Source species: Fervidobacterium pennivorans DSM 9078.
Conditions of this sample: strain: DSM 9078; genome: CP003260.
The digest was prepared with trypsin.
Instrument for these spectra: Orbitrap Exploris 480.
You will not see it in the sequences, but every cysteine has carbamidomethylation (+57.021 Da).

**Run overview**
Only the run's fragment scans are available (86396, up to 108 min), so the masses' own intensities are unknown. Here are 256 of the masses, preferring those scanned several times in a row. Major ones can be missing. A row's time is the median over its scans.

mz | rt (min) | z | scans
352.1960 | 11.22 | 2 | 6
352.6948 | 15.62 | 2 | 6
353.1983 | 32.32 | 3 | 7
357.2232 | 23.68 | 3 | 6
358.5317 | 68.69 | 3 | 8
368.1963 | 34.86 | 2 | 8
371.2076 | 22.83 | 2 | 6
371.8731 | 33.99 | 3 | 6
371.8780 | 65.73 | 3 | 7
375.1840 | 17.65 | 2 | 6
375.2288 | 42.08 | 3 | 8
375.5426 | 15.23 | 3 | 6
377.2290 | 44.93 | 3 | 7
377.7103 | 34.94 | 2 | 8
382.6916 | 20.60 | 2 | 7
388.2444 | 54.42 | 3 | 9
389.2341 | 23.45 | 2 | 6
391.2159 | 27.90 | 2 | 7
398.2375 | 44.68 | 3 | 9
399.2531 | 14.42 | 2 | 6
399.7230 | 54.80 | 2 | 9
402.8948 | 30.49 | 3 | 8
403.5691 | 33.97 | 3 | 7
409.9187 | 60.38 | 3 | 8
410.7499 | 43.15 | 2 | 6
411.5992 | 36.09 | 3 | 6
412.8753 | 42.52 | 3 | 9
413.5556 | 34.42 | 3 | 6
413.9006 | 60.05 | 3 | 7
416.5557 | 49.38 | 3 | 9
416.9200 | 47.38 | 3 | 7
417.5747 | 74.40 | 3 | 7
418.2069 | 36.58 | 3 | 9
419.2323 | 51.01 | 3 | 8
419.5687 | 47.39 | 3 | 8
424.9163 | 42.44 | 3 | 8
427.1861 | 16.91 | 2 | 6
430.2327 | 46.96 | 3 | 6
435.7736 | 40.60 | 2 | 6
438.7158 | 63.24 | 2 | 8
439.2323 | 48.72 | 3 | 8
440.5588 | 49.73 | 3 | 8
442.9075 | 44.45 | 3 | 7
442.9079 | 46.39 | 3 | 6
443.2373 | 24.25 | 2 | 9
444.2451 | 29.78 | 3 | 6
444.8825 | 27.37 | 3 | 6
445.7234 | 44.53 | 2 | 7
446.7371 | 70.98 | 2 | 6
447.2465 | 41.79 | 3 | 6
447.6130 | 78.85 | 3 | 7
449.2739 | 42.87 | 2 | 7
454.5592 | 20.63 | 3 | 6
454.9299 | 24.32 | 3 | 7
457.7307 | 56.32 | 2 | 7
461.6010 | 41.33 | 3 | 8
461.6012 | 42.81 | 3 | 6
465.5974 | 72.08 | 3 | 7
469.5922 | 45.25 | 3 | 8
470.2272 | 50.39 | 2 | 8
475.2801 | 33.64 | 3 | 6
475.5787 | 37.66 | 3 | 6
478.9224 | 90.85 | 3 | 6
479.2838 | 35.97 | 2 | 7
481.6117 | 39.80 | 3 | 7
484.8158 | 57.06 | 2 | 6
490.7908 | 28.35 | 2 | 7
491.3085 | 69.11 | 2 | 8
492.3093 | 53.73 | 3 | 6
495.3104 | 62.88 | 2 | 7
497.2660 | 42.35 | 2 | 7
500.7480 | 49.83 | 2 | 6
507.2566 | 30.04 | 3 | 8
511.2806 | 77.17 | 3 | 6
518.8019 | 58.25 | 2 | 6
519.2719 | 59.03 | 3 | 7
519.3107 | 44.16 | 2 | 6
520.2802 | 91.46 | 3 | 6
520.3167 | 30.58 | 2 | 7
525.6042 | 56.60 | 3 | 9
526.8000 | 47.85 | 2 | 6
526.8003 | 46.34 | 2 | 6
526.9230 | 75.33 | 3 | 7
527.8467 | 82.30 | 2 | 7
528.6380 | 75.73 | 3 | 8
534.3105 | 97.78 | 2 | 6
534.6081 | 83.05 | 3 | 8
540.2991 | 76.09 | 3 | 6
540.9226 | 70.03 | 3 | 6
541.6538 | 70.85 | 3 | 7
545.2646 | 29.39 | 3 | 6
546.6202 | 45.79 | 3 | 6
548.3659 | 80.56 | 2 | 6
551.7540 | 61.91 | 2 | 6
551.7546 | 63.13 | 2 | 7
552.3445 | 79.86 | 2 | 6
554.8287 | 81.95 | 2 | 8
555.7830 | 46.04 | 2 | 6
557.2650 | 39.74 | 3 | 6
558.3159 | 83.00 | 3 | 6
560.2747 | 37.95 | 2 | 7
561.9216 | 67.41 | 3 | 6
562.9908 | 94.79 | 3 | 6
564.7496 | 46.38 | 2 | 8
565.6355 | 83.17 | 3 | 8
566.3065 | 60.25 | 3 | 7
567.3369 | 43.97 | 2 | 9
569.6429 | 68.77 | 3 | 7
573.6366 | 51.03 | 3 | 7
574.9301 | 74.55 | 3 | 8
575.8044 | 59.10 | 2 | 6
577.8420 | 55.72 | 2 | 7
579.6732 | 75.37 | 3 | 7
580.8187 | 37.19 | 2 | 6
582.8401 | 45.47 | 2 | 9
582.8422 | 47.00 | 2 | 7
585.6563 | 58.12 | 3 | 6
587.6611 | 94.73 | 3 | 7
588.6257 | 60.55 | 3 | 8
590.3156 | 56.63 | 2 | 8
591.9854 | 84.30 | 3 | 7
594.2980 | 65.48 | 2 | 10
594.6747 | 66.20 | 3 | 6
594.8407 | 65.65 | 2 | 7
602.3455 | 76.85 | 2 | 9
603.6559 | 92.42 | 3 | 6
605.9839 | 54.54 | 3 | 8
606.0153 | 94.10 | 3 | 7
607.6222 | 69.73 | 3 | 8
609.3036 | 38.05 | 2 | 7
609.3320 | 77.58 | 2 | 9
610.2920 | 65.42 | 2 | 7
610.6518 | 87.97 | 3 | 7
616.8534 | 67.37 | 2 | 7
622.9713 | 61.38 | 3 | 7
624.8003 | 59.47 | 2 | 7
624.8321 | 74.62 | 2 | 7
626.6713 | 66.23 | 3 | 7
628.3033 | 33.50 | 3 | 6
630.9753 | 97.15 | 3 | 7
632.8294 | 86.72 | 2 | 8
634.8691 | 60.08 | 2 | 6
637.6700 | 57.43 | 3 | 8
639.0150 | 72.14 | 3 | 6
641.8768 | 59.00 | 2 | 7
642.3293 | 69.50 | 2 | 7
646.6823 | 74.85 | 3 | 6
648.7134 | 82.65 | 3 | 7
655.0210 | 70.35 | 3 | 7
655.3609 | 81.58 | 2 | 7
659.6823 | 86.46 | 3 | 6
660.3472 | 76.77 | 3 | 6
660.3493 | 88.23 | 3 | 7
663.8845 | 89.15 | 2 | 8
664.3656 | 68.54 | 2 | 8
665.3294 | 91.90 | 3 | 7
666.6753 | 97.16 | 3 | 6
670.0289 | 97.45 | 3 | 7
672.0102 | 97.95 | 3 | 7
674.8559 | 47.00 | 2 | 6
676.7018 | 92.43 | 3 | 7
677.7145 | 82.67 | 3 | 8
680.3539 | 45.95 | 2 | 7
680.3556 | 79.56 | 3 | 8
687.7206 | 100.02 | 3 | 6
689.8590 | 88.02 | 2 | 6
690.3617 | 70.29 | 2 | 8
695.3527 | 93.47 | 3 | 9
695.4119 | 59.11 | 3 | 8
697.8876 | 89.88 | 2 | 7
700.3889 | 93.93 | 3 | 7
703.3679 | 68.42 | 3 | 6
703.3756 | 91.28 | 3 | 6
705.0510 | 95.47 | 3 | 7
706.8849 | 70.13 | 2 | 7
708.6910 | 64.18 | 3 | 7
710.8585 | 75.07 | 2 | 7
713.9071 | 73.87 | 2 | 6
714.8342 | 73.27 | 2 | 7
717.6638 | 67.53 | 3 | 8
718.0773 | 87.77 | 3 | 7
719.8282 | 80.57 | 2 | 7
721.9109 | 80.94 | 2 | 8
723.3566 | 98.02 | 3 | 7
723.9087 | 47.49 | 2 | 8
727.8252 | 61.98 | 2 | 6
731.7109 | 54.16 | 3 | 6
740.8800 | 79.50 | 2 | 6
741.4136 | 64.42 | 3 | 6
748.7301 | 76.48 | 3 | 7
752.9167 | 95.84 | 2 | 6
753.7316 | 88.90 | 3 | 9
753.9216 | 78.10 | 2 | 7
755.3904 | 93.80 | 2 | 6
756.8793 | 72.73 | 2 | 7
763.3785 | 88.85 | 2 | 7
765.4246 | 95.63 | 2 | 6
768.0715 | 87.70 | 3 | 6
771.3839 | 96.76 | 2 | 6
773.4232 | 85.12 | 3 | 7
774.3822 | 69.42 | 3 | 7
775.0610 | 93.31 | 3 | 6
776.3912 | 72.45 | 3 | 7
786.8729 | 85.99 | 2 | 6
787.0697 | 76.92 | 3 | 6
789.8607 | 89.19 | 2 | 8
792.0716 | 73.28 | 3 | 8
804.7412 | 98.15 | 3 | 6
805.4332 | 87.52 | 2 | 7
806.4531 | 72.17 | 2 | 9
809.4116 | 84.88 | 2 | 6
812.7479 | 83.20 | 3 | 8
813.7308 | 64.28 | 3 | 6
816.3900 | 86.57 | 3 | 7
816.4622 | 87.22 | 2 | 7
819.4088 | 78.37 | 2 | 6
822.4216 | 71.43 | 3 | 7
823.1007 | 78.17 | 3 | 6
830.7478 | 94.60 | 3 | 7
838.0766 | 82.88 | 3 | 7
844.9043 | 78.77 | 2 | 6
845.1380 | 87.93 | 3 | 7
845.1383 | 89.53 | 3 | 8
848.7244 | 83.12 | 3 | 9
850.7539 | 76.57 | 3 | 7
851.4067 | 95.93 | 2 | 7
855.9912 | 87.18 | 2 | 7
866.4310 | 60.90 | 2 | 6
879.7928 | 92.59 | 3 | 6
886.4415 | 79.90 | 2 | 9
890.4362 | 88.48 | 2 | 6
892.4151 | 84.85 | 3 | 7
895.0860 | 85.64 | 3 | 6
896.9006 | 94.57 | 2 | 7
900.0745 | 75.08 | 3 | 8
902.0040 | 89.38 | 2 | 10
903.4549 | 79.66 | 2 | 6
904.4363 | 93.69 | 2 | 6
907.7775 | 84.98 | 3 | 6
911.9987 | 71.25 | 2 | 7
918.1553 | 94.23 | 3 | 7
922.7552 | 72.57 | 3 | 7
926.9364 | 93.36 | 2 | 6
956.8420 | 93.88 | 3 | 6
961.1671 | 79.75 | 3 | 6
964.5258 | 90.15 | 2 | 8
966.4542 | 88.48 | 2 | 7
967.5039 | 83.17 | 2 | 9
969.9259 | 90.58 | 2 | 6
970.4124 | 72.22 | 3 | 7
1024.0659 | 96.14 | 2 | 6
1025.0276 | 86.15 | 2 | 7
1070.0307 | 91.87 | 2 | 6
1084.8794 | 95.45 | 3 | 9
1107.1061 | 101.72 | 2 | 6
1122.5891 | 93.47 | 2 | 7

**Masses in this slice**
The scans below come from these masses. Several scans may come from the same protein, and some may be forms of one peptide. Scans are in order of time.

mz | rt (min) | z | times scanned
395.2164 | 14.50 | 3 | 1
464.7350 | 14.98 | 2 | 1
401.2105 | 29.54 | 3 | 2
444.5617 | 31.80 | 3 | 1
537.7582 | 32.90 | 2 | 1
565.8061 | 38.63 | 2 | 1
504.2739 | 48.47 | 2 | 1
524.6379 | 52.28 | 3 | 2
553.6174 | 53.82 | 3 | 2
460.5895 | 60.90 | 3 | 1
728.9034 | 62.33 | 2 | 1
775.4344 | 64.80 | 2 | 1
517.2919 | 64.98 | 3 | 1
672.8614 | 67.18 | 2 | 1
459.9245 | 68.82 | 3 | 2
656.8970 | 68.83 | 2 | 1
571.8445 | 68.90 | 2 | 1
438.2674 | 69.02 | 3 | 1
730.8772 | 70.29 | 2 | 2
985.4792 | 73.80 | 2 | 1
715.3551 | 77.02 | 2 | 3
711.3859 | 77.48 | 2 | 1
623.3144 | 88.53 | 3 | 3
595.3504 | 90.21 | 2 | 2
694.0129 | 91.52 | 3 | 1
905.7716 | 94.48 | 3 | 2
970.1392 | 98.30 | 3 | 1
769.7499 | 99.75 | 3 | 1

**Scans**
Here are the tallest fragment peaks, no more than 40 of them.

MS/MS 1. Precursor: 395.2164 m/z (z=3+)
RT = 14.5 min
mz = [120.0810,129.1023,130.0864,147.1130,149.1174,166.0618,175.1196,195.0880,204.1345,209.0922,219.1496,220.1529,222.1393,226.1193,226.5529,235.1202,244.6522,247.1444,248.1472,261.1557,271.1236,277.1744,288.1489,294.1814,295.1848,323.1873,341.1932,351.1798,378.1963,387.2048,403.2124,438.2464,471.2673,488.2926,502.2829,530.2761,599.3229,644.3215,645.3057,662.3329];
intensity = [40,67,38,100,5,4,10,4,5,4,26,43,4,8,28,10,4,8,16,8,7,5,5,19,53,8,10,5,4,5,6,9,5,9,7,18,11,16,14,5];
Identified fragments: b2-NH3²⁺ at 120.0810 | y1-H2O at 129.1023 | y1-NH3 at 130.0864 | y1 at 147.1130 | y2 at 204.1345 | y3 at 341.1932 | y4 at 438.2464 | b4 at 471.2673 | b5 at 599.3229
Ranking:
- VRNTQFPHGK | firm, 99%

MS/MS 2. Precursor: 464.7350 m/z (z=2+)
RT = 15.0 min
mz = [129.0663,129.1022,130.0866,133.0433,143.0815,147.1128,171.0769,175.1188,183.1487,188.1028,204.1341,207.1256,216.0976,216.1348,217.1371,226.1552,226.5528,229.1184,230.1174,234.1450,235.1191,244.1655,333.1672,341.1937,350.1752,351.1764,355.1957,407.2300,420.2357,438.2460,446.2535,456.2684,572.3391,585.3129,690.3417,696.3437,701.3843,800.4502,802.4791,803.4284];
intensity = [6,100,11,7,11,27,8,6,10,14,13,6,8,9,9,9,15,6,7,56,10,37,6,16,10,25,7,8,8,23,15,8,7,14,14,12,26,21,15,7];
Against scan 1, this peptide measures about 255.17 Da lighter. Shared peaks include that scan's y1, y2, y3 and y4. Shifted by that mass: that scan's b4 to 216.0976 (b2 here).
Identified fragments: y1-H2O at 129.1022 | y1-NH3 at 130.0866 | y1 at 147.1128 | a2 at 188.1028 | y2 at 204.1341 | b2 at 216.0976 | y3 at 341.1937 | y4-H2O at 420.2357 | y4 at 438.2460 | y5 at 585.3129 | y6-NH3 at 696.3437
Ranking:
- NTQFPHGK | firm, 99%

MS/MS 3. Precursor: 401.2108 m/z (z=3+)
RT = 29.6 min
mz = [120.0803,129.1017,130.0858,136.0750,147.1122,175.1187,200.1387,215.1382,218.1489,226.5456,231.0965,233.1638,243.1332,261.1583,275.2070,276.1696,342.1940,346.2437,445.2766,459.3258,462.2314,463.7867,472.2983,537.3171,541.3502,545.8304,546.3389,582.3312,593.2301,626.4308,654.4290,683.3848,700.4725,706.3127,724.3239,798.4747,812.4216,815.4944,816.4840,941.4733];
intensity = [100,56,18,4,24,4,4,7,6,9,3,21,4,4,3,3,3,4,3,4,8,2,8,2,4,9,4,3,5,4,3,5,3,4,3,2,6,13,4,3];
Identified fragments: immonium F at 120.0803 | y1-H2O at 129.1017 | y1-NH3 at 130.0858 | y1 at 147.1122 | y2-H2O at 200.1387 | int LE-CO at 215.1382 | y2 at 218.1489 | int ET at 231.0965 | a2 at 233.1638 | int LE at 243.1332 | b2 at 261.1583 | y6²⁺ at 342.1940 | y4 at 445.2766 | y8-H2O²⁺ at 462.2314 | y5 at 582.3312 | y6 at 683.3848 | y7 at 812.4216 | y8 at 941.4733
Ranking:
- FLEETHNLAK | firm, 99%
Probable co-eluting peptide: IFKDLQLAKK (3+, m/z 401.92): y2 at 275.2070 | y3 at 346.2437 | y4 at 459.3258 | y6 at 700.4725 | y7 at 815.4944

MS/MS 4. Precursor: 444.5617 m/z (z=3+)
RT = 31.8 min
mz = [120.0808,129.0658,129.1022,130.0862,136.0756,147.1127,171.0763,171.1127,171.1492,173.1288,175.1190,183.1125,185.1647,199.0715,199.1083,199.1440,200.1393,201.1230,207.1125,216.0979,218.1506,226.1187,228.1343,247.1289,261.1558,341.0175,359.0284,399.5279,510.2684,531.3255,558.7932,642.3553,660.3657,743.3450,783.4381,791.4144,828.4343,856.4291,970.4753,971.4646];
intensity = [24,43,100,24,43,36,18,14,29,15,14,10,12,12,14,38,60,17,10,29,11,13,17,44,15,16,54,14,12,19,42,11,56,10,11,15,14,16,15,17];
Identified fragments: y1-H2O at 129.1022 | y1-NH3 at 130.0862 | y1 at 147.1127 | b2-NH3 at 199.0715 | b2 at 216.0979 | y2 at 261.1558 | y8²⁺ at 510.2684 | y9²⁺ at 558.7932
Ranking:
- TNPTDRWSLNK | good, 90%

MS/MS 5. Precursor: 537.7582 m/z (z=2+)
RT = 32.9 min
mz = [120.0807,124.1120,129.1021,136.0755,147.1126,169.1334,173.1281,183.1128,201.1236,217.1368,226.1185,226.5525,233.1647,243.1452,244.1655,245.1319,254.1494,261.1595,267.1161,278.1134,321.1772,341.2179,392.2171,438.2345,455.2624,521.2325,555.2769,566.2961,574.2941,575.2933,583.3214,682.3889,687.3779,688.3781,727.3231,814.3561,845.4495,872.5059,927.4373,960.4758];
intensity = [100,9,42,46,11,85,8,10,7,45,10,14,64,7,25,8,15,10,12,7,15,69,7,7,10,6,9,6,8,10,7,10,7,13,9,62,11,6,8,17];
Identified fragments: immonium F at 120.0807 | y1-H2O at 129.1021 | immonium Y at 136.0755 | y1 at 147.1126 | int LS-CO at 173.1281 | int LS-H2O at 183.1128 | int LS at 201.1236 | a2 at 233.1647 | b2 at 261.1595 | y3 at 321.1772 | y4 at 392.2171 | y5 at 555.2769 | y7 at 727.3231 | y8 at 814.3561 | y9 at 927.4373
Ranking:
- FLSGDYASSK | firm, 99%

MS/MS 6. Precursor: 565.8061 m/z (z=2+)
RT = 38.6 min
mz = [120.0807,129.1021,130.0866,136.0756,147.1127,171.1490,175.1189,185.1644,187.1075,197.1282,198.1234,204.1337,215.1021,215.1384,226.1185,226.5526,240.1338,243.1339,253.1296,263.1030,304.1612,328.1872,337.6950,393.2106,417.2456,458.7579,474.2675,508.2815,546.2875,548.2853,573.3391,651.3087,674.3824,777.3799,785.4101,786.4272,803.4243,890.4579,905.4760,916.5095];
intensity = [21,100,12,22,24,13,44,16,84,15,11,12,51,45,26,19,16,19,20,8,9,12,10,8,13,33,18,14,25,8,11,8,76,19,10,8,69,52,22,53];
Identified fragments: y1 at 175.1189 | a2 at 187.1075 | b2 at 215.1021 | int LE-CO at 215.1384 | int LE at 243.1339 | y2 at 304.1612 | b3 at 328.1872 | y5²⁺ at 337.6950 | y6-H2O²⁺ at 393.2106 | y3 at 417.2456 | y7²⁺ at 458.7579 | y4 at 546.2875 | y5 at 674.3824 | y6-H2O at 785.4101 | y6 at 803.4243 | y7 at 916.5095
Ranking:
- DVLEKELER | firm, 99%

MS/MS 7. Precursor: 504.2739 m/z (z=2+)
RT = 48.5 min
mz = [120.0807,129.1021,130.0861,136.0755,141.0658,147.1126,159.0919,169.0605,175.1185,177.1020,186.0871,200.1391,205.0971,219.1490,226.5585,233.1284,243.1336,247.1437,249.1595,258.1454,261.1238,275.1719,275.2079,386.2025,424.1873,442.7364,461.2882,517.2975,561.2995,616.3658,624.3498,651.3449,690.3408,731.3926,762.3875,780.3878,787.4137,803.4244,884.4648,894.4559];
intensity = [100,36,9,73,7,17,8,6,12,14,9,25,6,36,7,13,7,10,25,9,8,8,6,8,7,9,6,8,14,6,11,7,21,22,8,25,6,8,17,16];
Identified fragments: y1-H2O at 129.1021 | y1-NH3 at 130.0861 | immonium Y at 136.0755 | y1 at 147.1126 | a2 at 249.1595 | y2-NH3 at 258.1454 | y2 at 275.1719 | y3-H2O at 386.2025 | y4 at 517.2975 | y5 at 616.3658 | y6 at 731.3926 | y7 at 894.4559
Ranking:
- IYDVLEQK | firm, 99%

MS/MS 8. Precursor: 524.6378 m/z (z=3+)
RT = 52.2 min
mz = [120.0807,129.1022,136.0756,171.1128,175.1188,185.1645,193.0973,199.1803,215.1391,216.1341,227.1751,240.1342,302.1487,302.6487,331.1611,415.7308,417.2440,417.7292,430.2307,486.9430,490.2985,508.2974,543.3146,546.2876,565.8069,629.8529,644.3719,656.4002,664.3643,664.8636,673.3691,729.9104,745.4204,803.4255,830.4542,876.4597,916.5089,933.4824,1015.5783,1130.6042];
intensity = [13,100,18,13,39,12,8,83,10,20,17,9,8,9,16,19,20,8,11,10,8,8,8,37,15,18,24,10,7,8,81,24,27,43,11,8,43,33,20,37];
Compared with scan 6, this peptide measures about 441.29 Da heavier. Shared peaks include that scan's y1, y3, y4, y6 and y7. Shifted by that mass: that scan's b2 to 656.4002 (b6 here).
Identified fragments: y1 at 175.1188 | a2 at 199.1803 | int SK at 216.1341 | b2 at 227.1751 | int SKD at 331.1611 | y3 at 417.2440 | int SKDV at 430.2307 | y12³⁺ at 486.9430 | y8²⁺ at 508.2974 | y4 at 546.2876 | y9²⁺ at 565.8069 | y10²⁺ at 629.8529 | b6 at 656.4002 | y11-H2O²⁺ at 664.3643 | y11-H2O²⁺+i at 664.8636 | y11²⁺ at 673.3691 | y12²⁺ at 729.9104 | y6 at 803.4255 | y7 at 916.5089 | y8 at 1015.5783 | y9 at 1130.6042
Ranking:
- LLSKDVLEKELER | firm, 99%
Probable co-eluting peptide: IGMTGVELAR (2+, m/z 523.79): b2 at 171.1128 | y6 at 644.3719 | y7 at 745.4204 | y8 at 876.4597 | y9 at 933.4824

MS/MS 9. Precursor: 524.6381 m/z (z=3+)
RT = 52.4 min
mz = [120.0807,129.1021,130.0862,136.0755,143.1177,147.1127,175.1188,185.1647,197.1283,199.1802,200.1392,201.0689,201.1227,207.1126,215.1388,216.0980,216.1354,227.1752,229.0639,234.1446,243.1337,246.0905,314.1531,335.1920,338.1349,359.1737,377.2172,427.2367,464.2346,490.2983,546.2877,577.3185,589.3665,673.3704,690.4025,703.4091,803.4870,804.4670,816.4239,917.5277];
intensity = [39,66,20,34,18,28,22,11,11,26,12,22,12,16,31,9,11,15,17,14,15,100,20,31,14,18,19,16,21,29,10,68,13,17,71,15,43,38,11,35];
Same precursor as scan 8 and at about the same time. Shared peaks include that scan's b2, y1, y4 and y11²⁺.
Identified fragments: y1 at 175.1188 | a2 at 199.1802 | b2 at 227.1752 | y4 at 546.2877 | y11²⁺ at 673.3704 | b12-H2O²⁺ at 690.4025
Ranking:
- LLSKDVLEKELER | good, 90%
Probable co-eluting peptide: MNIILETSK (2+, m/z 524.79): y1 at 147.1127 | y2 at 234.1446 | b2 at 246.0905 | y3 at 335.1920 | b3 at 359.1737 | y4 at 464.2346 | y5 at 577.3185 | y7 at 803.4870 | y8 at 917.5277

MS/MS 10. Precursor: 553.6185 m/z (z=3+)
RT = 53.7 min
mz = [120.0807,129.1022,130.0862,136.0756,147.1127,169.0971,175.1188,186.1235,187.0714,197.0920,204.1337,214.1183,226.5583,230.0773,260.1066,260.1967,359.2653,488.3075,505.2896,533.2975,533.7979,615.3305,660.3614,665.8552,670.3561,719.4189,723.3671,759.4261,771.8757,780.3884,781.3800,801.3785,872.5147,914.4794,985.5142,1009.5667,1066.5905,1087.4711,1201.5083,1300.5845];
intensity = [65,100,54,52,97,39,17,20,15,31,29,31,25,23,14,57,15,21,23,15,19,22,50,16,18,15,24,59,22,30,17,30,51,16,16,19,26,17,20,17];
Identified fragments: y1-H2O at 129.1022 | y1-NH3 at 130.0862 | immonium Y at 136.0756 | y1 at 147.1127 | a2 at 186.1235 | b2-NH3 at 197.0920 | b2 at 214.1183 | int ND at 230.0773 | y2 at 260.1967 | y3 at 359.2653 | y4 at 488.3075 | y9²⁺ at 505.2896 | y10²⁺ at 533.7979 | y11²⁺ at 615.3305 | y6 at 660.3614 | y12²⁺ at 665.8552 | y13²⁺ at 723.3671 | y7 at 759.4261 | y14-NH3²⁺ at 771.8757 | y14²⁺ at 780.3884 | y8 at 872.5147 | y9 at 1009.5667 | y10 at 1066.5905 | b12 at 1300.5845
Ranking:
- VNDTYGHLVGDEVLK | tentative, 50%
- VNDTYGHIVGDEVLK | tentative, 50%
I/L variants: identical fragment masses.

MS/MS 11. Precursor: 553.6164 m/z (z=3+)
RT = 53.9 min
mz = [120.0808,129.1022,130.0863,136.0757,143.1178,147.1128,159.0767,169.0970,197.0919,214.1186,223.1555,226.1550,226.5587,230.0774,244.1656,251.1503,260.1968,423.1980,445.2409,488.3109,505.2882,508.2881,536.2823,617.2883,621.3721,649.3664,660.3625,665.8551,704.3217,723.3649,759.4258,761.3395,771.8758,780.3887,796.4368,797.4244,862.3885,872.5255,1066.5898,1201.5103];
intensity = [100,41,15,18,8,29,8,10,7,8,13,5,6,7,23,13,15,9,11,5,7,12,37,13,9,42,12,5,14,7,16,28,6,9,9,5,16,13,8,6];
Identified fragments: y1-H2O at 129.1022 | y1-NH3 at 130.0863 | immonium Y at 136.0757 | y1 at 147.1128 | b2-NH3 at 197.0919 | b2 at 214.1186 | y2 at 260.1968 | y4 at 488.3109 | y9²⁺ at 505.2882 | y6 at 660.3625 | y12²⁺ at 665.8551 | y13²⁺ at 723.3649 | y7 at 759.4258 | y14-NH3²⁺ at 771.8758 | y14²⁺ at 780.3887 | y10 at 1066.5898
Ranking:
- VNDTYGHLVGDEVLK | tentative, 50%
- VNDTYGHIVGDEVLK | tentative, 50%
I/L variants: identical fragment masses.

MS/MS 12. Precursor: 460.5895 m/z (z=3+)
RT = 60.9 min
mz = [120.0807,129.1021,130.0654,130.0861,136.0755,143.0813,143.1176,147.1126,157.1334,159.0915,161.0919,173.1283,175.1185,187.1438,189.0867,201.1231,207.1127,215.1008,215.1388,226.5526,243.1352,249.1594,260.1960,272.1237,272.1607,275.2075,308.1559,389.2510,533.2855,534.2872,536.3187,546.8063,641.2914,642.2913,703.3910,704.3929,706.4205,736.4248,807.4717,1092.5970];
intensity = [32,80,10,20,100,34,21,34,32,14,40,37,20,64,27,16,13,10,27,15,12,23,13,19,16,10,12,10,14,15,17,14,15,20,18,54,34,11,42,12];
Identified fragments: immonium F at 120.0807 | y1-H2O at 129.1021 | y1-NH3 at 130.0861 | y1 at 147.1126 | a2 at 161.0919 | b2 at 189.0867 | int VDG at 272.1237 | int GLT at 272.1607 | y2 at 275.2075 | y3 at 389.2510 | y4 at 536.3187 | y10²⁺ at 546.8063 | y6 at 706.4205 | y7 at 807.4717 | y10 at 1092.5970
Ranking:
- STVDGLTGLFNKK | firm, 99%

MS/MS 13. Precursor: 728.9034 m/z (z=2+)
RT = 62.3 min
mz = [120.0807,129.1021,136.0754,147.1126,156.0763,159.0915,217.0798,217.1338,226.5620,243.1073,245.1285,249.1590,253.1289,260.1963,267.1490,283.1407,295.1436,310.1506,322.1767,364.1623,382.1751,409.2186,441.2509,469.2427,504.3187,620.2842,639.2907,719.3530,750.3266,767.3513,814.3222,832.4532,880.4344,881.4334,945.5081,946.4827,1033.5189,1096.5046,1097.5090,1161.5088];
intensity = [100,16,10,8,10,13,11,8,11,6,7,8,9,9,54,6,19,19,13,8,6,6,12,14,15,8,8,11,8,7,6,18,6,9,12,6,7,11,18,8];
Identified fragments: y1-H2O at 129.1021 | y1 at 147.1126 | y6 at 620.2842 | y7 at 719.3530 | y8 at 832.4532 | y9 at 945.5081
Ranking:
- LGVNQIIVAEDGTK | good, 90%

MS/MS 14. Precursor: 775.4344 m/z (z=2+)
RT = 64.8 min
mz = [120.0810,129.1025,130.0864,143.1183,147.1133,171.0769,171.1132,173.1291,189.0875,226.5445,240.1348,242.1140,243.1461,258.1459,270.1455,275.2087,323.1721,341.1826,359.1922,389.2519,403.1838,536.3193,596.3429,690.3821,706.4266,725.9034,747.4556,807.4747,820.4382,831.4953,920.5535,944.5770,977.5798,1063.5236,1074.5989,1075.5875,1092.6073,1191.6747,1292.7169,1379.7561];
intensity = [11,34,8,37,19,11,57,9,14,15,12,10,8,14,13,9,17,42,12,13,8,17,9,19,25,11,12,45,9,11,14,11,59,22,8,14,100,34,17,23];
Relative to scan 12, this peptide measures about 170.11 Da heavier. Recurring here: scan 12's y1, y2, y3, y4, y6, y7 and y10. Shifted by that mass: that scan's b2 to 359.1922 (b4 here).
Identified fragments: immonium F at 120.0810 | y1-H2O at 129.1025 | y1-NH3 at 130.0864 | a2 at 143.1183 | y1 at 147.1133 | int ST-H2O at 171.0769 | b2 at 171.1132 | int ST at 189.0875 | b3-H2O at 240.1348 | int NK at 243.1461 | b3 at 258.1459 | y2 at 275.2087 | b4-H2O at 341.1826 | b4 at 359.1922 | y3 at 389.2519 | int STVD at 403.1838 | y4 at 536.3193 | y11²⁺ at 596.3429 | y13²⁺ at 690.3821 | y6 at 706.4266 | y14²⁺ at 725.9034 | y7 at 807.4747 | y8 at 920.5535 | y9 at 977.5798 | y10-H2O at 1074.5989 | y10-NH3 at 1075.5875 | y10 at 1092.6073 | y11 at 1191.6747 | y12 at 1292.7169 | y13 at 1379.7561
Ranking:
- VASTVDGLTGLFNKK | firm, 99%

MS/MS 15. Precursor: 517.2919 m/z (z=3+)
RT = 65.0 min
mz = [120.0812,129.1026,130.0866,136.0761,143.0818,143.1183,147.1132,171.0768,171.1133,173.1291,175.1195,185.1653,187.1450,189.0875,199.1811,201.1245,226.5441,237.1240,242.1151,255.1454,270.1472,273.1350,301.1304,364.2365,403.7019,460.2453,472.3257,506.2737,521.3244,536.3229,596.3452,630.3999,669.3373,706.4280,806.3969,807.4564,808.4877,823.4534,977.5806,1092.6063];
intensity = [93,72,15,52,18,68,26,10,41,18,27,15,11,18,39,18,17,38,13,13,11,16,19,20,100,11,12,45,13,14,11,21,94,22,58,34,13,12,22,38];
The same neutral mass as scan 14, in a different charge state and at about the same time. Shared peaks include scan 14's b2, y1, y4, y6, y9, y10 and y11²⁺.
Identified fragments: immonium F at 120.0812 | y1-H2O at 129.1026 | y1-NH3 at 130.0866 | a2 at 143.1183 | y1 at 147.1132 | b2 at 171.1133 | y4 at 536.3229 | y11²⁺ at 596.3452 | y6 at 706.4280 | y9 at 977.5806 | y10 at 1092.6063
Ranking:
- VASTVDGLTGLFNKK | firm, 99%

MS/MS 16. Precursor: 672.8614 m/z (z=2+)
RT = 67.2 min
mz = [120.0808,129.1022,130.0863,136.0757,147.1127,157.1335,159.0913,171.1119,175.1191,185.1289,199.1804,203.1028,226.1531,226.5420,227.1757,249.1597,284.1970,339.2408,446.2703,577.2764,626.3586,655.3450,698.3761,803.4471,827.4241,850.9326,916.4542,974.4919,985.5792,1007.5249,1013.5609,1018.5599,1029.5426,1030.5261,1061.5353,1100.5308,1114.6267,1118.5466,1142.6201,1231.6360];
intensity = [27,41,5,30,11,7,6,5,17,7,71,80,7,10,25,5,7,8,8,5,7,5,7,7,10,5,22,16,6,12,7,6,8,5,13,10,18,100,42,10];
Identified fragments: immonium F at 120.0808 | int LG at 171.1119 | a2 at 199.1804 | y2 at 203.1028 | b2 at 227.1757 | b3 at 284.1970 | y6 at 698.3761 | b7 at 803.4471 | y7 at 827.4241 | y8 at 974.4919 | y9 at 1061.5353 | y10-H2O at 1100.5308 | a10 at 1114.6267 | y10 at 1118.5466 | b10 at 1142.6201 | y11 at 1231.6360
Ranking:
- LLGSFERPLEPS | firm, 99%

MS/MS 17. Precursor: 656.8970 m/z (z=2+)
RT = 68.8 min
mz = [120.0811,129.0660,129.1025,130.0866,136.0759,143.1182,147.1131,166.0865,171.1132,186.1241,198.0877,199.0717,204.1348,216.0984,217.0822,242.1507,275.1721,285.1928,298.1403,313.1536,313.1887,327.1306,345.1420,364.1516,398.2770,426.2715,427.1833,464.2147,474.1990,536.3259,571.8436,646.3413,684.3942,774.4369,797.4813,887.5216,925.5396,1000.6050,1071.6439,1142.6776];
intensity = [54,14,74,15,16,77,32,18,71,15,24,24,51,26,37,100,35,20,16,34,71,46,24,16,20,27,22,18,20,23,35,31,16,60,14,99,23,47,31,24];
Identified fragments: int AG at 129.0660 | y1-H2O at 129.1025 | y1-NH3 at 130.0866 | a2 at 143.1182 | y1 at 147.1131 | b2 at 171.1132 | y2-H2O at 186.1241 | y2 at 204.1348 | b3 at 242.1507 | y3 at 275.1721 | a4 at 285.1928 | b4 at 313.1887 | a5 at 398.2770 | b5 at 426.2715 | y10²⁺ at 536.3259 | y11²⁺ at 571.8436 | y6 at 646.3413 | y7 at 774.4369 | y8 at 887.5216 | b9 at 925.5396 | y9 at 1000.6050 | y10 at 1071.6439 | y11 at 1142.6776
Ranking:
- GLAAILKEEIAGK | firm, 99%

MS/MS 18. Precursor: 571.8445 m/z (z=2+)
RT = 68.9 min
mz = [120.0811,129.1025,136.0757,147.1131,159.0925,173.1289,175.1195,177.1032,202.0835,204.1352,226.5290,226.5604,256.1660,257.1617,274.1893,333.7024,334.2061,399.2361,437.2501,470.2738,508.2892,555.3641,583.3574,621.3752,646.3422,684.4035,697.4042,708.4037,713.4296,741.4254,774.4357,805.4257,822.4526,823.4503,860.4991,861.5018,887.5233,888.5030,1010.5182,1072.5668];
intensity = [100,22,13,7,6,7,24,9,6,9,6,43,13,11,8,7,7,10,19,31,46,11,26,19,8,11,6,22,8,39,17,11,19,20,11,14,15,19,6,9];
Relative to scan 17, this peptide measures about 170.11 Da lighter. Shared peaks include scan 17's y1, y2, y6, y7 and y8. Moved by the same mass: scan 17's b5 to 256.1660 (b3 here).
Identified fragments: y1-H2O at 129.1025 | y1 at 147.1131 | y2 at 204.1352 | b3 at 256.1660 | y3-H2O at 257.1617 | b9²⁺ at 470.2738 | y6 at 646.3422 | y7 at 774.4357 | y8 at 887.5233
Ranking:
- AAILKEEIAGK | fair, 75%

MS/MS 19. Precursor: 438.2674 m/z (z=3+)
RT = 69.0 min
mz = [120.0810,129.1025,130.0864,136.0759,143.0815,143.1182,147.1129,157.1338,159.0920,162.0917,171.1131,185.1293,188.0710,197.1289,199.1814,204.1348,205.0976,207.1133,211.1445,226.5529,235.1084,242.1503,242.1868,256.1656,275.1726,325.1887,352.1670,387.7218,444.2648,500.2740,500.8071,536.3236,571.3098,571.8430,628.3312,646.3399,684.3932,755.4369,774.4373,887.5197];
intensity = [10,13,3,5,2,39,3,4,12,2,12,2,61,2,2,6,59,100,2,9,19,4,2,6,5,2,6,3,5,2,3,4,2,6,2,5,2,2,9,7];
Same neutral mass as scan 17, at another charge and at about the same time. The peaks in common include scan 17's y1, y2, y3, y6, y7, y8, y10²⁺ and y11²⁺.
Identified fragments: y1-H2O at 129.1025 | y1-NH3 at 130.0864 | a2 at 143.1182 | y1 at 147.1129 | b2 at 171.1131 | y2 at 204.1348 | b3 at 242.1503 | int LAA at 256.1656 | y3 at 275.1726 | y7²⁺ at 387.7218 | y8²⁺ at 444.2648 | y5-NH3 at 500.2740 | y9²⁺ at 500.8071 | y10²⁺ at 536.3236 | y11²⁺ at 571.8430 | y6-H2O at 628.3312 | y6 at 646.3399 | y7 at 774.4373 | y8 at 887.5197
Ranking:
- GLAAILKEEIAGK | firm, 99%

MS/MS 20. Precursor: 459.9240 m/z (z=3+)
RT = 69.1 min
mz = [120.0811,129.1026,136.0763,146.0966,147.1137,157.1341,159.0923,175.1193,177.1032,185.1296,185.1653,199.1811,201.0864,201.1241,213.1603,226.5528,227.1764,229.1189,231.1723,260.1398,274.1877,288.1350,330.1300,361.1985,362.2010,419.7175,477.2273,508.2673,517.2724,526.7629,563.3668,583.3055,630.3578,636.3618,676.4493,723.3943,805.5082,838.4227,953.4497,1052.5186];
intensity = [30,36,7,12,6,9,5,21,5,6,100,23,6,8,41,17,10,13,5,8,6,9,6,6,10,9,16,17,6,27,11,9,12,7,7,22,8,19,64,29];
Identified fragments: immonium F at 120.0811 | immonium W at 159.0923 | y1 at 175.1193 | a2 at 185.1653 | int LI-CO at 199.1811 | b2 at 213.1603 | int LI at 227.1764 | int VDD at 330.1300 | y2 at 361.1985 | y5²⁺ at 362.2010 | y6²⁺ at 419.7175 | y7²⁺ at 477.2273 | y3 at 508.2673 | y8²⁺ at 526.7629 | y9²⁺ at 583.3055 | y4 at 636.3618 | y5 at 723.3943 | y6 at 838.4227 | y7 at 953.4497 | y8 at 1052.5186
Ranking:
- VLIVDDSKFWR | firm, 99%

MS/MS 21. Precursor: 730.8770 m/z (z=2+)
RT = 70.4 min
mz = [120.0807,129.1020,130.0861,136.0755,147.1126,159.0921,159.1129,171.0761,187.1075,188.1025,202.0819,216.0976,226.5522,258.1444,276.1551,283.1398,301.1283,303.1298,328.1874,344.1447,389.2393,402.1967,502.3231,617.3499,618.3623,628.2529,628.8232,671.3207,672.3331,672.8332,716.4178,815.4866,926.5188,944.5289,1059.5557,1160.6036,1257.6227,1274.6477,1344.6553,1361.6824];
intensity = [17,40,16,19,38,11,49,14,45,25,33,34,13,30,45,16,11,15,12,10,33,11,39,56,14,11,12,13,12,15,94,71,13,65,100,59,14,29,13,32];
Identified fragments: y1-H2O at 129.1020 | y1-NH3 at 130.0861 | y1 at 147.1126 | a2 at 159.1129 | b2 at 187.1075 | int NT-CO at 188.1025 | int SN at 202.0819 | int NT at 216.0976 | y2-H2O at 258.1444 | y2 at 276.1551 | b3-H2O at 283.1398 | int SNT at 303.1298 | int EVV at 328.1874 | int DEV at 344.1447 | y3 at 389.2393 | b4 at 402.1967 | y4 at 502.3231 | y5 at 617.3499 | b6-H2O at 628.2529 | y11-H2O²⁺ at 628.8232 | y12-H2O²⁺ at 672.3331 | y12-NH3²⁺ at 672.8332 | y6 at 716.4178 | y7 at 815.4866 | y8-H2O at 926.5188 | y8 at 944.5289 | y9 at 1059.5557 | y10 at 1160.6036 | y11-NH3 at 1257.6227 | y11 at 1274.6477 | y12-NH3 at 1344.6553 | y12 at 1361.6824
Ranking:
- VSNTDEVVDLIEK | firm, 99%

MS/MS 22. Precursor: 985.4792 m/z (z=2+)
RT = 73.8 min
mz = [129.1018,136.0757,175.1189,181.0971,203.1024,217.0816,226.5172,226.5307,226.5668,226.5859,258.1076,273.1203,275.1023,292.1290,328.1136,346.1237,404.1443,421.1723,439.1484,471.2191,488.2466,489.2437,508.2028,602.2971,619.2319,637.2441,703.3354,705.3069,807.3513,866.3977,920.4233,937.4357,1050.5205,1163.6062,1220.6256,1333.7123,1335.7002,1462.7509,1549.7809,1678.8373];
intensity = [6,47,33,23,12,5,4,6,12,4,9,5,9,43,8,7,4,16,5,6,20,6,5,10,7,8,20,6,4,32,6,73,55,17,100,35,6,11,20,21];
Identified fragments: immonium Y at 136.0757 | y1 at 175.1189 | int ES at 217.0816 | int QE at 258.1076 | y2-NH3 at 273.1203 | b2-NH3 at 275.1023 | b2 at 292.1290 | int ESE-H2O at 328.1136 | int ESE at 346.1237 | b3-NH3 at 404.1443 | b3 at 421.1723 | y4-NH3 at 471.2191 | y4 at 488.2466 | b4 at 508.2028 | b5-H2O at 619.2319 | b5 at 637.2441 | y6 at 703.3354 | b7 at 807.3513 | y7 at 866.3977 | y8 at 937.4357 | y9 at 1050.5205 | y10 at 1163.6062 | y11 at 1220.6256 | y12 at 1333.7123 | y13 at 1462.7509 | y14 at 1549.7809 | y15 at 1678.8373
Ranking:
- YQESEIGLIAYTNPTDR | firm, 99%

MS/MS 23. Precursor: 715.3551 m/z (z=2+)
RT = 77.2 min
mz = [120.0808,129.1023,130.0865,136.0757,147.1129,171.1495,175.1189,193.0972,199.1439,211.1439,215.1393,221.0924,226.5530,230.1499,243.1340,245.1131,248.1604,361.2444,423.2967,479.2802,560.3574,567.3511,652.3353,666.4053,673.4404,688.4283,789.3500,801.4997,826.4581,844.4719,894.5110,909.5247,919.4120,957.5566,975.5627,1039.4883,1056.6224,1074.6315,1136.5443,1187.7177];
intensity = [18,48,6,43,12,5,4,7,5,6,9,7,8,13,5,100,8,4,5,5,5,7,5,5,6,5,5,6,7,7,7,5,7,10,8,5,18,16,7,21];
Identified fragments: immonium F at 120.0808 | y1-H2O at 129.1023 | y1-NH3 at 130.0865 | immonium Y at 136.0757 | y1 at 147.1129 | a2 at 193.0972 | b2 at 221.0924 | y2-H2O at 230.1499 | y2 at 248.1604 | y3 at 361.2444 | y7 at 894.5110
Ranking:
- YGGEEFCLIITK | good, 90%

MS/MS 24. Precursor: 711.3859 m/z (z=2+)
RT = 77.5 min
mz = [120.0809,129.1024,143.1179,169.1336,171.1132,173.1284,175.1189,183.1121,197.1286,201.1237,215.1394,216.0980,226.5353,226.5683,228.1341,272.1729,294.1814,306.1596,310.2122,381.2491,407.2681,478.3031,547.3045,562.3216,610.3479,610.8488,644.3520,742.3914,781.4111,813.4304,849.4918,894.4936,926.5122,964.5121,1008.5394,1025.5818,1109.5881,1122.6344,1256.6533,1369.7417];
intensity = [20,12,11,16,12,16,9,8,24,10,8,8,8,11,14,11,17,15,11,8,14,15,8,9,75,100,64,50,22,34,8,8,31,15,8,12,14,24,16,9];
Compared with scan 15, this peptide measures about 128.10 Da lighter. Shared peaks include scan 15's b2. Moved by the same mass: that scan's y9 to 849.4918 (y8 here), y10 to 964.5121 (y9 here).
Identified fragments: immonium F at 120.0809 | y1-H2O at 129.1024 | a2 at 143.1179 | b2 at 171.1132 | y8 at 849.4918 | y9 at 964.5121
Ranking:
- VASTVDGLTGLFNK | tentative, 60%
Probable co-eluting peptide: INEDM(+15.99)AALFTNLHPFQPR (3+, m/z 710.69): y1 at 175.1189 | b2 at 228.1341 | y2 at 272.1729 | y5 at 644.3520 | y6 at 781.4111 | y7 at 894.4936 | y8 at 1008.5394 | y9 at 1109.5881 | y10 at 1256.6533 | y11 at 1369.7417

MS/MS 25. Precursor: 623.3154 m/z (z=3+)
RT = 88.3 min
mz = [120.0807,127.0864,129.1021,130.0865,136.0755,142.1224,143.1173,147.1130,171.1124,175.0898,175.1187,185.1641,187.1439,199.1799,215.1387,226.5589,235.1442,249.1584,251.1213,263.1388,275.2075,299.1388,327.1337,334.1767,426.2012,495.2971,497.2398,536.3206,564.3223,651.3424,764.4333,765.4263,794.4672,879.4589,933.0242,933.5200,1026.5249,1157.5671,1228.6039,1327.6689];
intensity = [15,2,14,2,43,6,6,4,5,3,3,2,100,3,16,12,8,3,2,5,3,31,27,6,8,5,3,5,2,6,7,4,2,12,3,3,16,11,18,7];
Identified fragments: immonium F at 120.0807 | y1-H2O at 129.1021 | y1-NH3 at 130.0865 | immonium Y at 136.0755 | int VA-CO at 143.1173 | y1 at 147.1130 | int VA at 171.1124 | a2 at 187.1439 | b2 at 215.1387 | int YV-CO at 235.1442 | int YV at 263.1388 | y2 at 275.2075 | int YY-CO at 299.1388 | int YY at 327.1337 | int YVA at 334.1767 | int YYV at 426.2012 | int YYVA at 497.2398 | y4 at 536.3206 | y5 at 651.3424 | y6 at 764.4333 | y7 at 879.4589 | y8 at 1026.5249 | y9 at 1157.5671 | y10 at 1228.6039 | y11 at 1327.6689
Ranking:
- TIYYVAMFDIDNFKK | firm, 99%

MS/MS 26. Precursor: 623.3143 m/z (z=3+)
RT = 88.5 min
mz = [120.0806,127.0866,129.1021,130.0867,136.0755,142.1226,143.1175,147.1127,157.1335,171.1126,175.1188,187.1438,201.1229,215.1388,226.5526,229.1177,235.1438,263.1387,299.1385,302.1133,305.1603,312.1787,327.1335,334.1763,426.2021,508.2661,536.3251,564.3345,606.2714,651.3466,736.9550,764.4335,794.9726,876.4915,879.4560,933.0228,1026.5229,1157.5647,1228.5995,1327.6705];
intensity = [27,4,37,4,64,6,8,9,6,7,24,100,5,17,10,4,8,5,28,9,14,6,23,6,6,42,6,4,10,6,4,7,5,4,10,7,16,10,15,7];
Same precursor as scan 25 and at about the same time. Recurring here: that scan's y1, y5, y6, y7, y8, y9, y10 and y11.
Identified fragments: immonium F at 120.0806 | y1-H2O at 129.1021 | y1-NH3 at 130.0867 | immonium Y at 136.0755 | int VA-CO at 143.1175 | y1 at 147.1127 | int VA at 171.1126 | a2 at 187.1438 | int DI-CO at 201.1229 | b2 at 215.1388 | int DI at 229.1177 | int YV-CO at 235.1438 | int YV at 263.1387 | int YY-CO at 299.1385 | int YY at 327.1335 | int YVA at 334.1763 | int YYV at 426.2021 | y5 at 651.3466 | y6 at 764.4335 | y7 at 879.4560 | y8 at 1026.5229 | y9 at 1157.5647 | y10 at 1228.5995 | y11 at 1327.6705
Ranking:
- TIYYVAMFDIDNFKK | firm, 99%

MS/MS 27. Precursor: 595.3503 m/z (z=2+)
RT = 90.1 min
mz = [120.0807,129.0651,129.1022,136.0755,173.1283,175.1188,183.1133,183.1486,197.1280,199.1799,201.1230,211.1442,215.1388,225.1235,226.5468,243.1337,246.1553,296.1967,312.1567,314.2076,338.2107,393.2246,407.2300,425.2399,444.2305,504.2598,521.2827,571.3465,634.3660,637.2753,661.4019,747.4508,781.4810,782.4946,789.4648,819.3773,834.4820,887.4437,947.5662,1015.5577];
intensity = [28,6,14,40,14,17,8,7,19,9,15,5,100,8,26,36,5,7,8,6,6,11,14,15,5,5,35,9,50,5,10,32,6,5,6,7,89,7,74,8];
Identified fragments: immonium F at 120.0807 | int LS-CO at 173.1283 | y1 at 175.1188 | int LS-H2O at 183.1133 | int LS at 201.1230 | a2 at 215.1388 | b2-H2O at 225.1235 | b2 at 243.1337 | y2 at 246.1553 | int ILS-H2O at 296.1967 | int ILS at 314.2076 | b3-H2O at 338.2107 | y3 at 393.2246 | b4-H2O at 425.2399 | y4-NH3 at 504.2598 | y4 at 521.2827 | y5 at 634.3660 | y6 at 747.4508 | y7 at 834.4820 | y8 at 947.5662
Ranking:
- EILSLIQFAR | firm, 99%

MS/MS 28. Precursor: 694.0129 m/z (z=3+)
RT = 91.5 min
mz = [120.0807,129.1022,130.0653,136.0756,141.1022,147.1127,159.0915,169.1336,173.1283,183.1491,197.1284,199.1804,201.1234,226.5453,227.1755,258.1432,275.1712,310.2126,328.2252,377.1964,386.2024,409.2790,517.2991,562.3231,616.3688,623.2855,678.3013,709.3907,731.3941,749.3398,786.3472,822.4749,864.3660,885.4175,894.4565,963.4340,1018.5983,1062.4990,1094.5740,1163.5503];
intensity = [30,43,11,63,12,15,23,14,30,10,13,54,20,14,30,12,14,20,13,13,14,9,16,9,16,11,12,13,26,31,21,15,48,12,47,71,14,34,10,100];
Relative to scan 7, this peptide measures about 1072.48 Da heavier. Recurring here: that scan's y1, y2, y4, y5, y6 and y7.
Identified fragments: immonium F at 120.0807 | y1-H2O at 129.1022 | immonium Y at 136.0756 | y1 at 147.1127 | y2-NH3 at 258.1432 | y2 at 275.1712 | y3-H2O at 386.2024 | y4 at 517.2991 | y5 at 616.3688 | b5 at 623.2855 | y6 at 731.3941 | b6 at 786.3472 | b7 at 885.4175 | y7 at 894.4565 | y9 at 1094.5740
Ranking:
- SKEMFYVTSIYDVLEQK | firm, 99%

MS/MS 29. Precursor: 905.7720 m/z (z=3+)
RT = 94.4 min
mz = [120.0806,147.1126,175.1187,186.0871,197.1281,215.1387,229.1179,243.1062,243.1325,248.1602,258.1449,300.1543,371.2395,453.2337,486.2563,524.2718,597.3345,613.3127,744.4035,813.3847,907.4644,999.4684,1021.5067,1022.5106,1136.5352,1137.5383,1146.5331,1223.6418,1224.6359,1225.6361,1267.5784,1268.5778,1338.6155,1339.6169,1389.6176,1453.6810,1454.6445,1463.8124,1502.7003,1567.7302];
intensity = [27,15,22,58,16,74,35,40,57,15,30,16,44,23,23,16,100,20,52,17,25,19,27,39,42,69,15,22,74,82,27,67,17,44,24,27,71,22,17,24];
Identified fragments: immonium F at 120.0806 | y1 at 147.1126 | b2 at 186.0871 | b3 at 243.1062 | y8 at 813.3847 | y9 at 999.4684 | y21-NH3²⁺ at 1136.5352 | y10 at 1146.5331 | y12 at 1389.6176 | y13 at 1502.7003
Ranking:
- NAGIAVLTGSDDVINEFWAEHSGANK | good, 90%

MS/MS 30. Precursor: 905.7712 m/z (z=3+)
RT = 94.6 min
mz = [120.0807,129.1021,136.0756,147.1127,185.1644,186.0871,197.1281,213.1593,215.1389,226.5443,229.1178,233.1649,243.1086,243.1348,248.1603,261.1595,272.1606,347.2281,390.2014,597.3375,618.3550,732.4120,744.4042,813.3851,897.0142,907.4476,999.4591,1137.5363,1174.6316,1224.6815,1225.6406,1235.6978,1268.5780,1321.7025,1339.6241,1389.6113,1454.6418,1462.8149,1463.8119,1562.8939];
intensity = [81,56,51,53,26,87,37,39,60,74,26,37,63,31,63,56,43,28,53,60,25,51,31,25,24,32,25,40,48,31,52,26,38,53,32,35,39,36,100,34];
The same precursor as scan 29 and at about the same time. Recurring here: that scan's b2, b3, y1, y8, y9 and y12.
Identified fragments: immonium F at 120.0807 | y1-H2O at 129.1021 | y1 at 147.1127 | b2 at 186.0871 | b3 at 243.1086 | int LTG at 272.1606 | y8 at 813.3851 | y9 at 999.4591 | y12 at 1389.6113
Ranking:
- NAGIAVLTGSDDVINEFWAEHSGANK | good, 90%

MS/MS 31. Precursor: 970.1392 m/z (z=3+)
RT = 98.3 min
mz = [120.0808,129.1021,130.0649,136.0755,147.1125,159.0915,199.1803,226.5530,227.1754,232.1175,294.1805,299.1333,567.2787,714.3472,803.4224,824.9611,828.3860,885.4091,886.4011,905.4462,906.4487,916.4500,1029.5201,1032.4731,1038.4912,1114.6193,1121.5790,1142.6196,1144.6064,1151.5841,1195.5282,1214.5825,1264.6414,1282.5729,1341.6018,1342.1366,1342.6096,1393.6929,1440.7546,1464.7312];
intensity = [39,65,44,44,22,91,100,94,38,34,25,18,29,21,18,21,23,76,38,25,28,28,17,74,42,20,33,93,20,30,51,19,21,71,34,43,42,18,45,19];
Identified fragments: immonium F at 120.0808 | y1-H2O at 129.1021 | immonium Y at 136.0755 | y1 at 147.1125 | immonium W at 159.0915 | a2 at 199.1803 | b2 at 227.1754 | y2 at 294.1805 | int PSN at 299.1333 | y5 at 567.2787 | y6 at 714.3472 | y7 at 828.3860 | y8 at 885.4091 | y9 at 1032.4731 | a10 at 1114.6193 | b10 at 1142.6196 | y10 at 1195.5282 | y11 at 1282.5729 | y23²⁺ at 1341.6018 | b13 at 1440.7546
Ranking:
- LLGSFERPLEPSNWSYFGNFGSEFK | firm, 99%

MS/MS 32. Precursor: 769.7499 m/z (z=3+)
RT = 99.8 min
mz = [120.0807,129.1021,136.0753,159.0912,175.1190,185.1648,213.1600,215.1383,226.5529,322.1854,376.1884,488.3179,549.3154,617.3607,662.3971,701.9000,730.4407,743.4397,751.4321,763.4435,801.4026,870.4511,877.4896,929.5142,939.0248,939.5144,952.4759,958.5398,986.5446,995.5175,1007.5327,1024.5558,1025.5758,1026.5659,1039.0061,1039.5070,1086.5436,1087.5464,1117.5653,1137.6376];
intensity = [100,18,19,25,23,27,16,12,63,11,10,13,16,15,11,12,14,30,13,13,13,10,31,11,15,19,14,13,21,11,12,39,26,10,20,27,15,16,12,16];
Identified fragments: immonium F at 120.0807 | y1 at 175.1190 | a2 at 185.1648 | b2 at 213.1600 | int TL at 215.1383 | y2 at 322.1854 | y4 at 549.3154 | y5 at 662.3971 | y6 at 763.4435 | y7 at 877.4896 | b9-H2O at 952.4759 | y8-NH3 at 1007.5327 | y8 at 1024.5558 | b10-H2O at 1039.5070 | y9 at 1137.6376
Ranking:
- VLNEANESISLLFNTLNIFR | good, 90%

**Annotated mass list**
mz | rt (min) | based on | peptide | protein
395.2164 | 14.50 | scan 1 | VRNTQFPHGK | Diguanylate cyclase (GGDEF) domain-containing protein (H9UBU3)
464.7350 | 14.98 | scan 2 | NTQFPHGK | Diguanylate cyclase (GGDEF) domain-containing protein (H9UBU3)
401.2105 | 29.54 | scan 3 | FLEETHNLAK | Diguanylate cyclase (GGDEF) domain-containing protein (H9UBU3)
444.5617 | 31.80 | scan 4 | TNPTDRWSLNK | Diguanylate cyclase (GGDEF) domain-containing protein (H9UBU3)
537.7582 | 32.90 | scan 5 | FLSGDYASSK | Diguanylate cyclase (GGDEF) domain-containing protein (H9UBU3)
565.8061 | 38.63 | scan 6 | DVLEKELER | Diguanylate cyclase (GGDEF) domain-containing protein (H9UBU3)
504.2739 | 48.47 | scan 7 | IYDVLEQK | Diguanylate cyclase (GGDEF) domain-containing protein (H9UBU3)
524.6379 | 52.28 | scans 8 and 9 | LLSKDVLEKELER | Diguanylate cyclase (GGDEF) domain-containing protein (H9UBU3)
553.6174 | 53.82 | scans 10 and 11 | VNDTYGHLVGDEVLK (I or L uncertain) | Diguanylate cyclase (GGDEF) domain-containing protein (H9UBU3)
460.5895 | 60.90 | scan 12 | STVDGLTGLFNKK | Diguanylate cyclase (GGDEF) domain-containing protein (H9UBU3)
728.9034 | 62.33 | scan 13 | LGVNQIIVAEDGTK | Diguanylate cyclase (GGDEF) domain-containing protein (H9UBU3)
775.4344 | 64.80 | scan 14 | VASTVDGLTGLFNKK | Diguanylate cyclase (GGDEF) domain-containing protein (H9UBU3)
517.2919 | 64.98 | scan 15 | VASTVDGLTGLFNKK | Diguanylate cyclase (GGDEF) domain-containing protein (H9UBU3)
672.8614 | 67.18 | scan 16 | LLGSFERPLEPS | Diguanylate cyclase (GGDEF) domain-containing protein (H9UBU3)
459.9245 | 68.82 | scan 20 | VLIVDDSKFWR | Diguanylate cyclase (GGDEF) domain-containing protein (H9UBU3)
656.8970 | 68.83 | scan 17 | GLAAILKEEIAGK | Diguanylate cyclase (GGDEF) domain-containing protein (H9UBU3)
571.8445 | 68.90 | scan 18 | AAILKEEIAGK (uncertain) | Diguanylate cyclase (GGDEF) domain-containing protein (H9UBU3), if the peptide is right
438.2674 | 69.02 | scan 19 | GLAAILKEEIAGK | Diguanylate cyclase (GGDEF) domain-containing protein (H9UBU3)
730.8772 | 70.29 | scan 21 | VSNTDEVVDLIEK | Diguanylate cyclase (GGDEF) domain-containing protein (H9UBU3)
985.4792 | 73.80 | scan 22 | YQESEIGLIAYTNPTDR | Diguanylate cyclase (GGDEF) domain-containing protein (H9UBU3)
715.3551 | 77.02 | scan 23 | YGGEEFCLIITK | Diguanylate cyclase (GGDEF) domain-containing protein (H9UBU3)
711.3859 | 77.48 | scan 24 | VASTVDGLTGLFNK (uncertain) | Diguanylate cyclase (GGDEF) domain-containing protein (H9UBU3), if the peptide is right
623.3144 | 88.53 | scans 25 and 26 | TIYYVAMFDIDNFKK | Diguanylate cyclase (GGDEF) domain-containing protein (H9UBU3)
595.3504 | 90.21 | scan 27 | EILSLIQFAR | Diguanylate cyclase (GGDEF) domain-containing protein (H9UBU3)
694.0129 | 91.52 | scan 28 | SKEMFYVTSIYDVLEQK | Diguanylate cyclase (GGDEF) domain-containing protein (H9UBU3)
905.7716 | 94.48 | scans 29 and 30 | NAGIAVLTGSDDVINEFWAEHSGANK | Diguanylate cyclase (GGDEF) domain-containing protein (H9UBU3)
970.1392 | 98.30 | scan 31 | LLGSFERPLEPSNWSYFGNFGSEFK | Diguanylate cyclase (GGDEF) domain-containing protein (H9UBU3)
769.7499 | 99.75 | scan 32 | VLNEANESISLLFNTLNIFR | Diguanylate cyclase (GGDEF) domain-containing protein (H9UBU3)

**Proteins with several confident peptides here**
- Scans 1, 2, 3, 4, 5, 6, 7, 8, 9, 10, 11, 12, 13, 14, 15, 16, 17, 19, 20, 21, 22, 23, 25, 26, 27, 28, 29, 30, 31 and 32: 24 peptides of Diguanylate cyclase (GGDEF) domain-containing protein (Ferpe_0872, H9UBU3). These scans cover residues 5-15, 25-38, 77-102, 107-146, 155-164, 214-238, 249-290, 294-308, 313-322, 326-368, 374-398 and 403-412 of its 471 residues. Scans 18 and 24 may belong here too.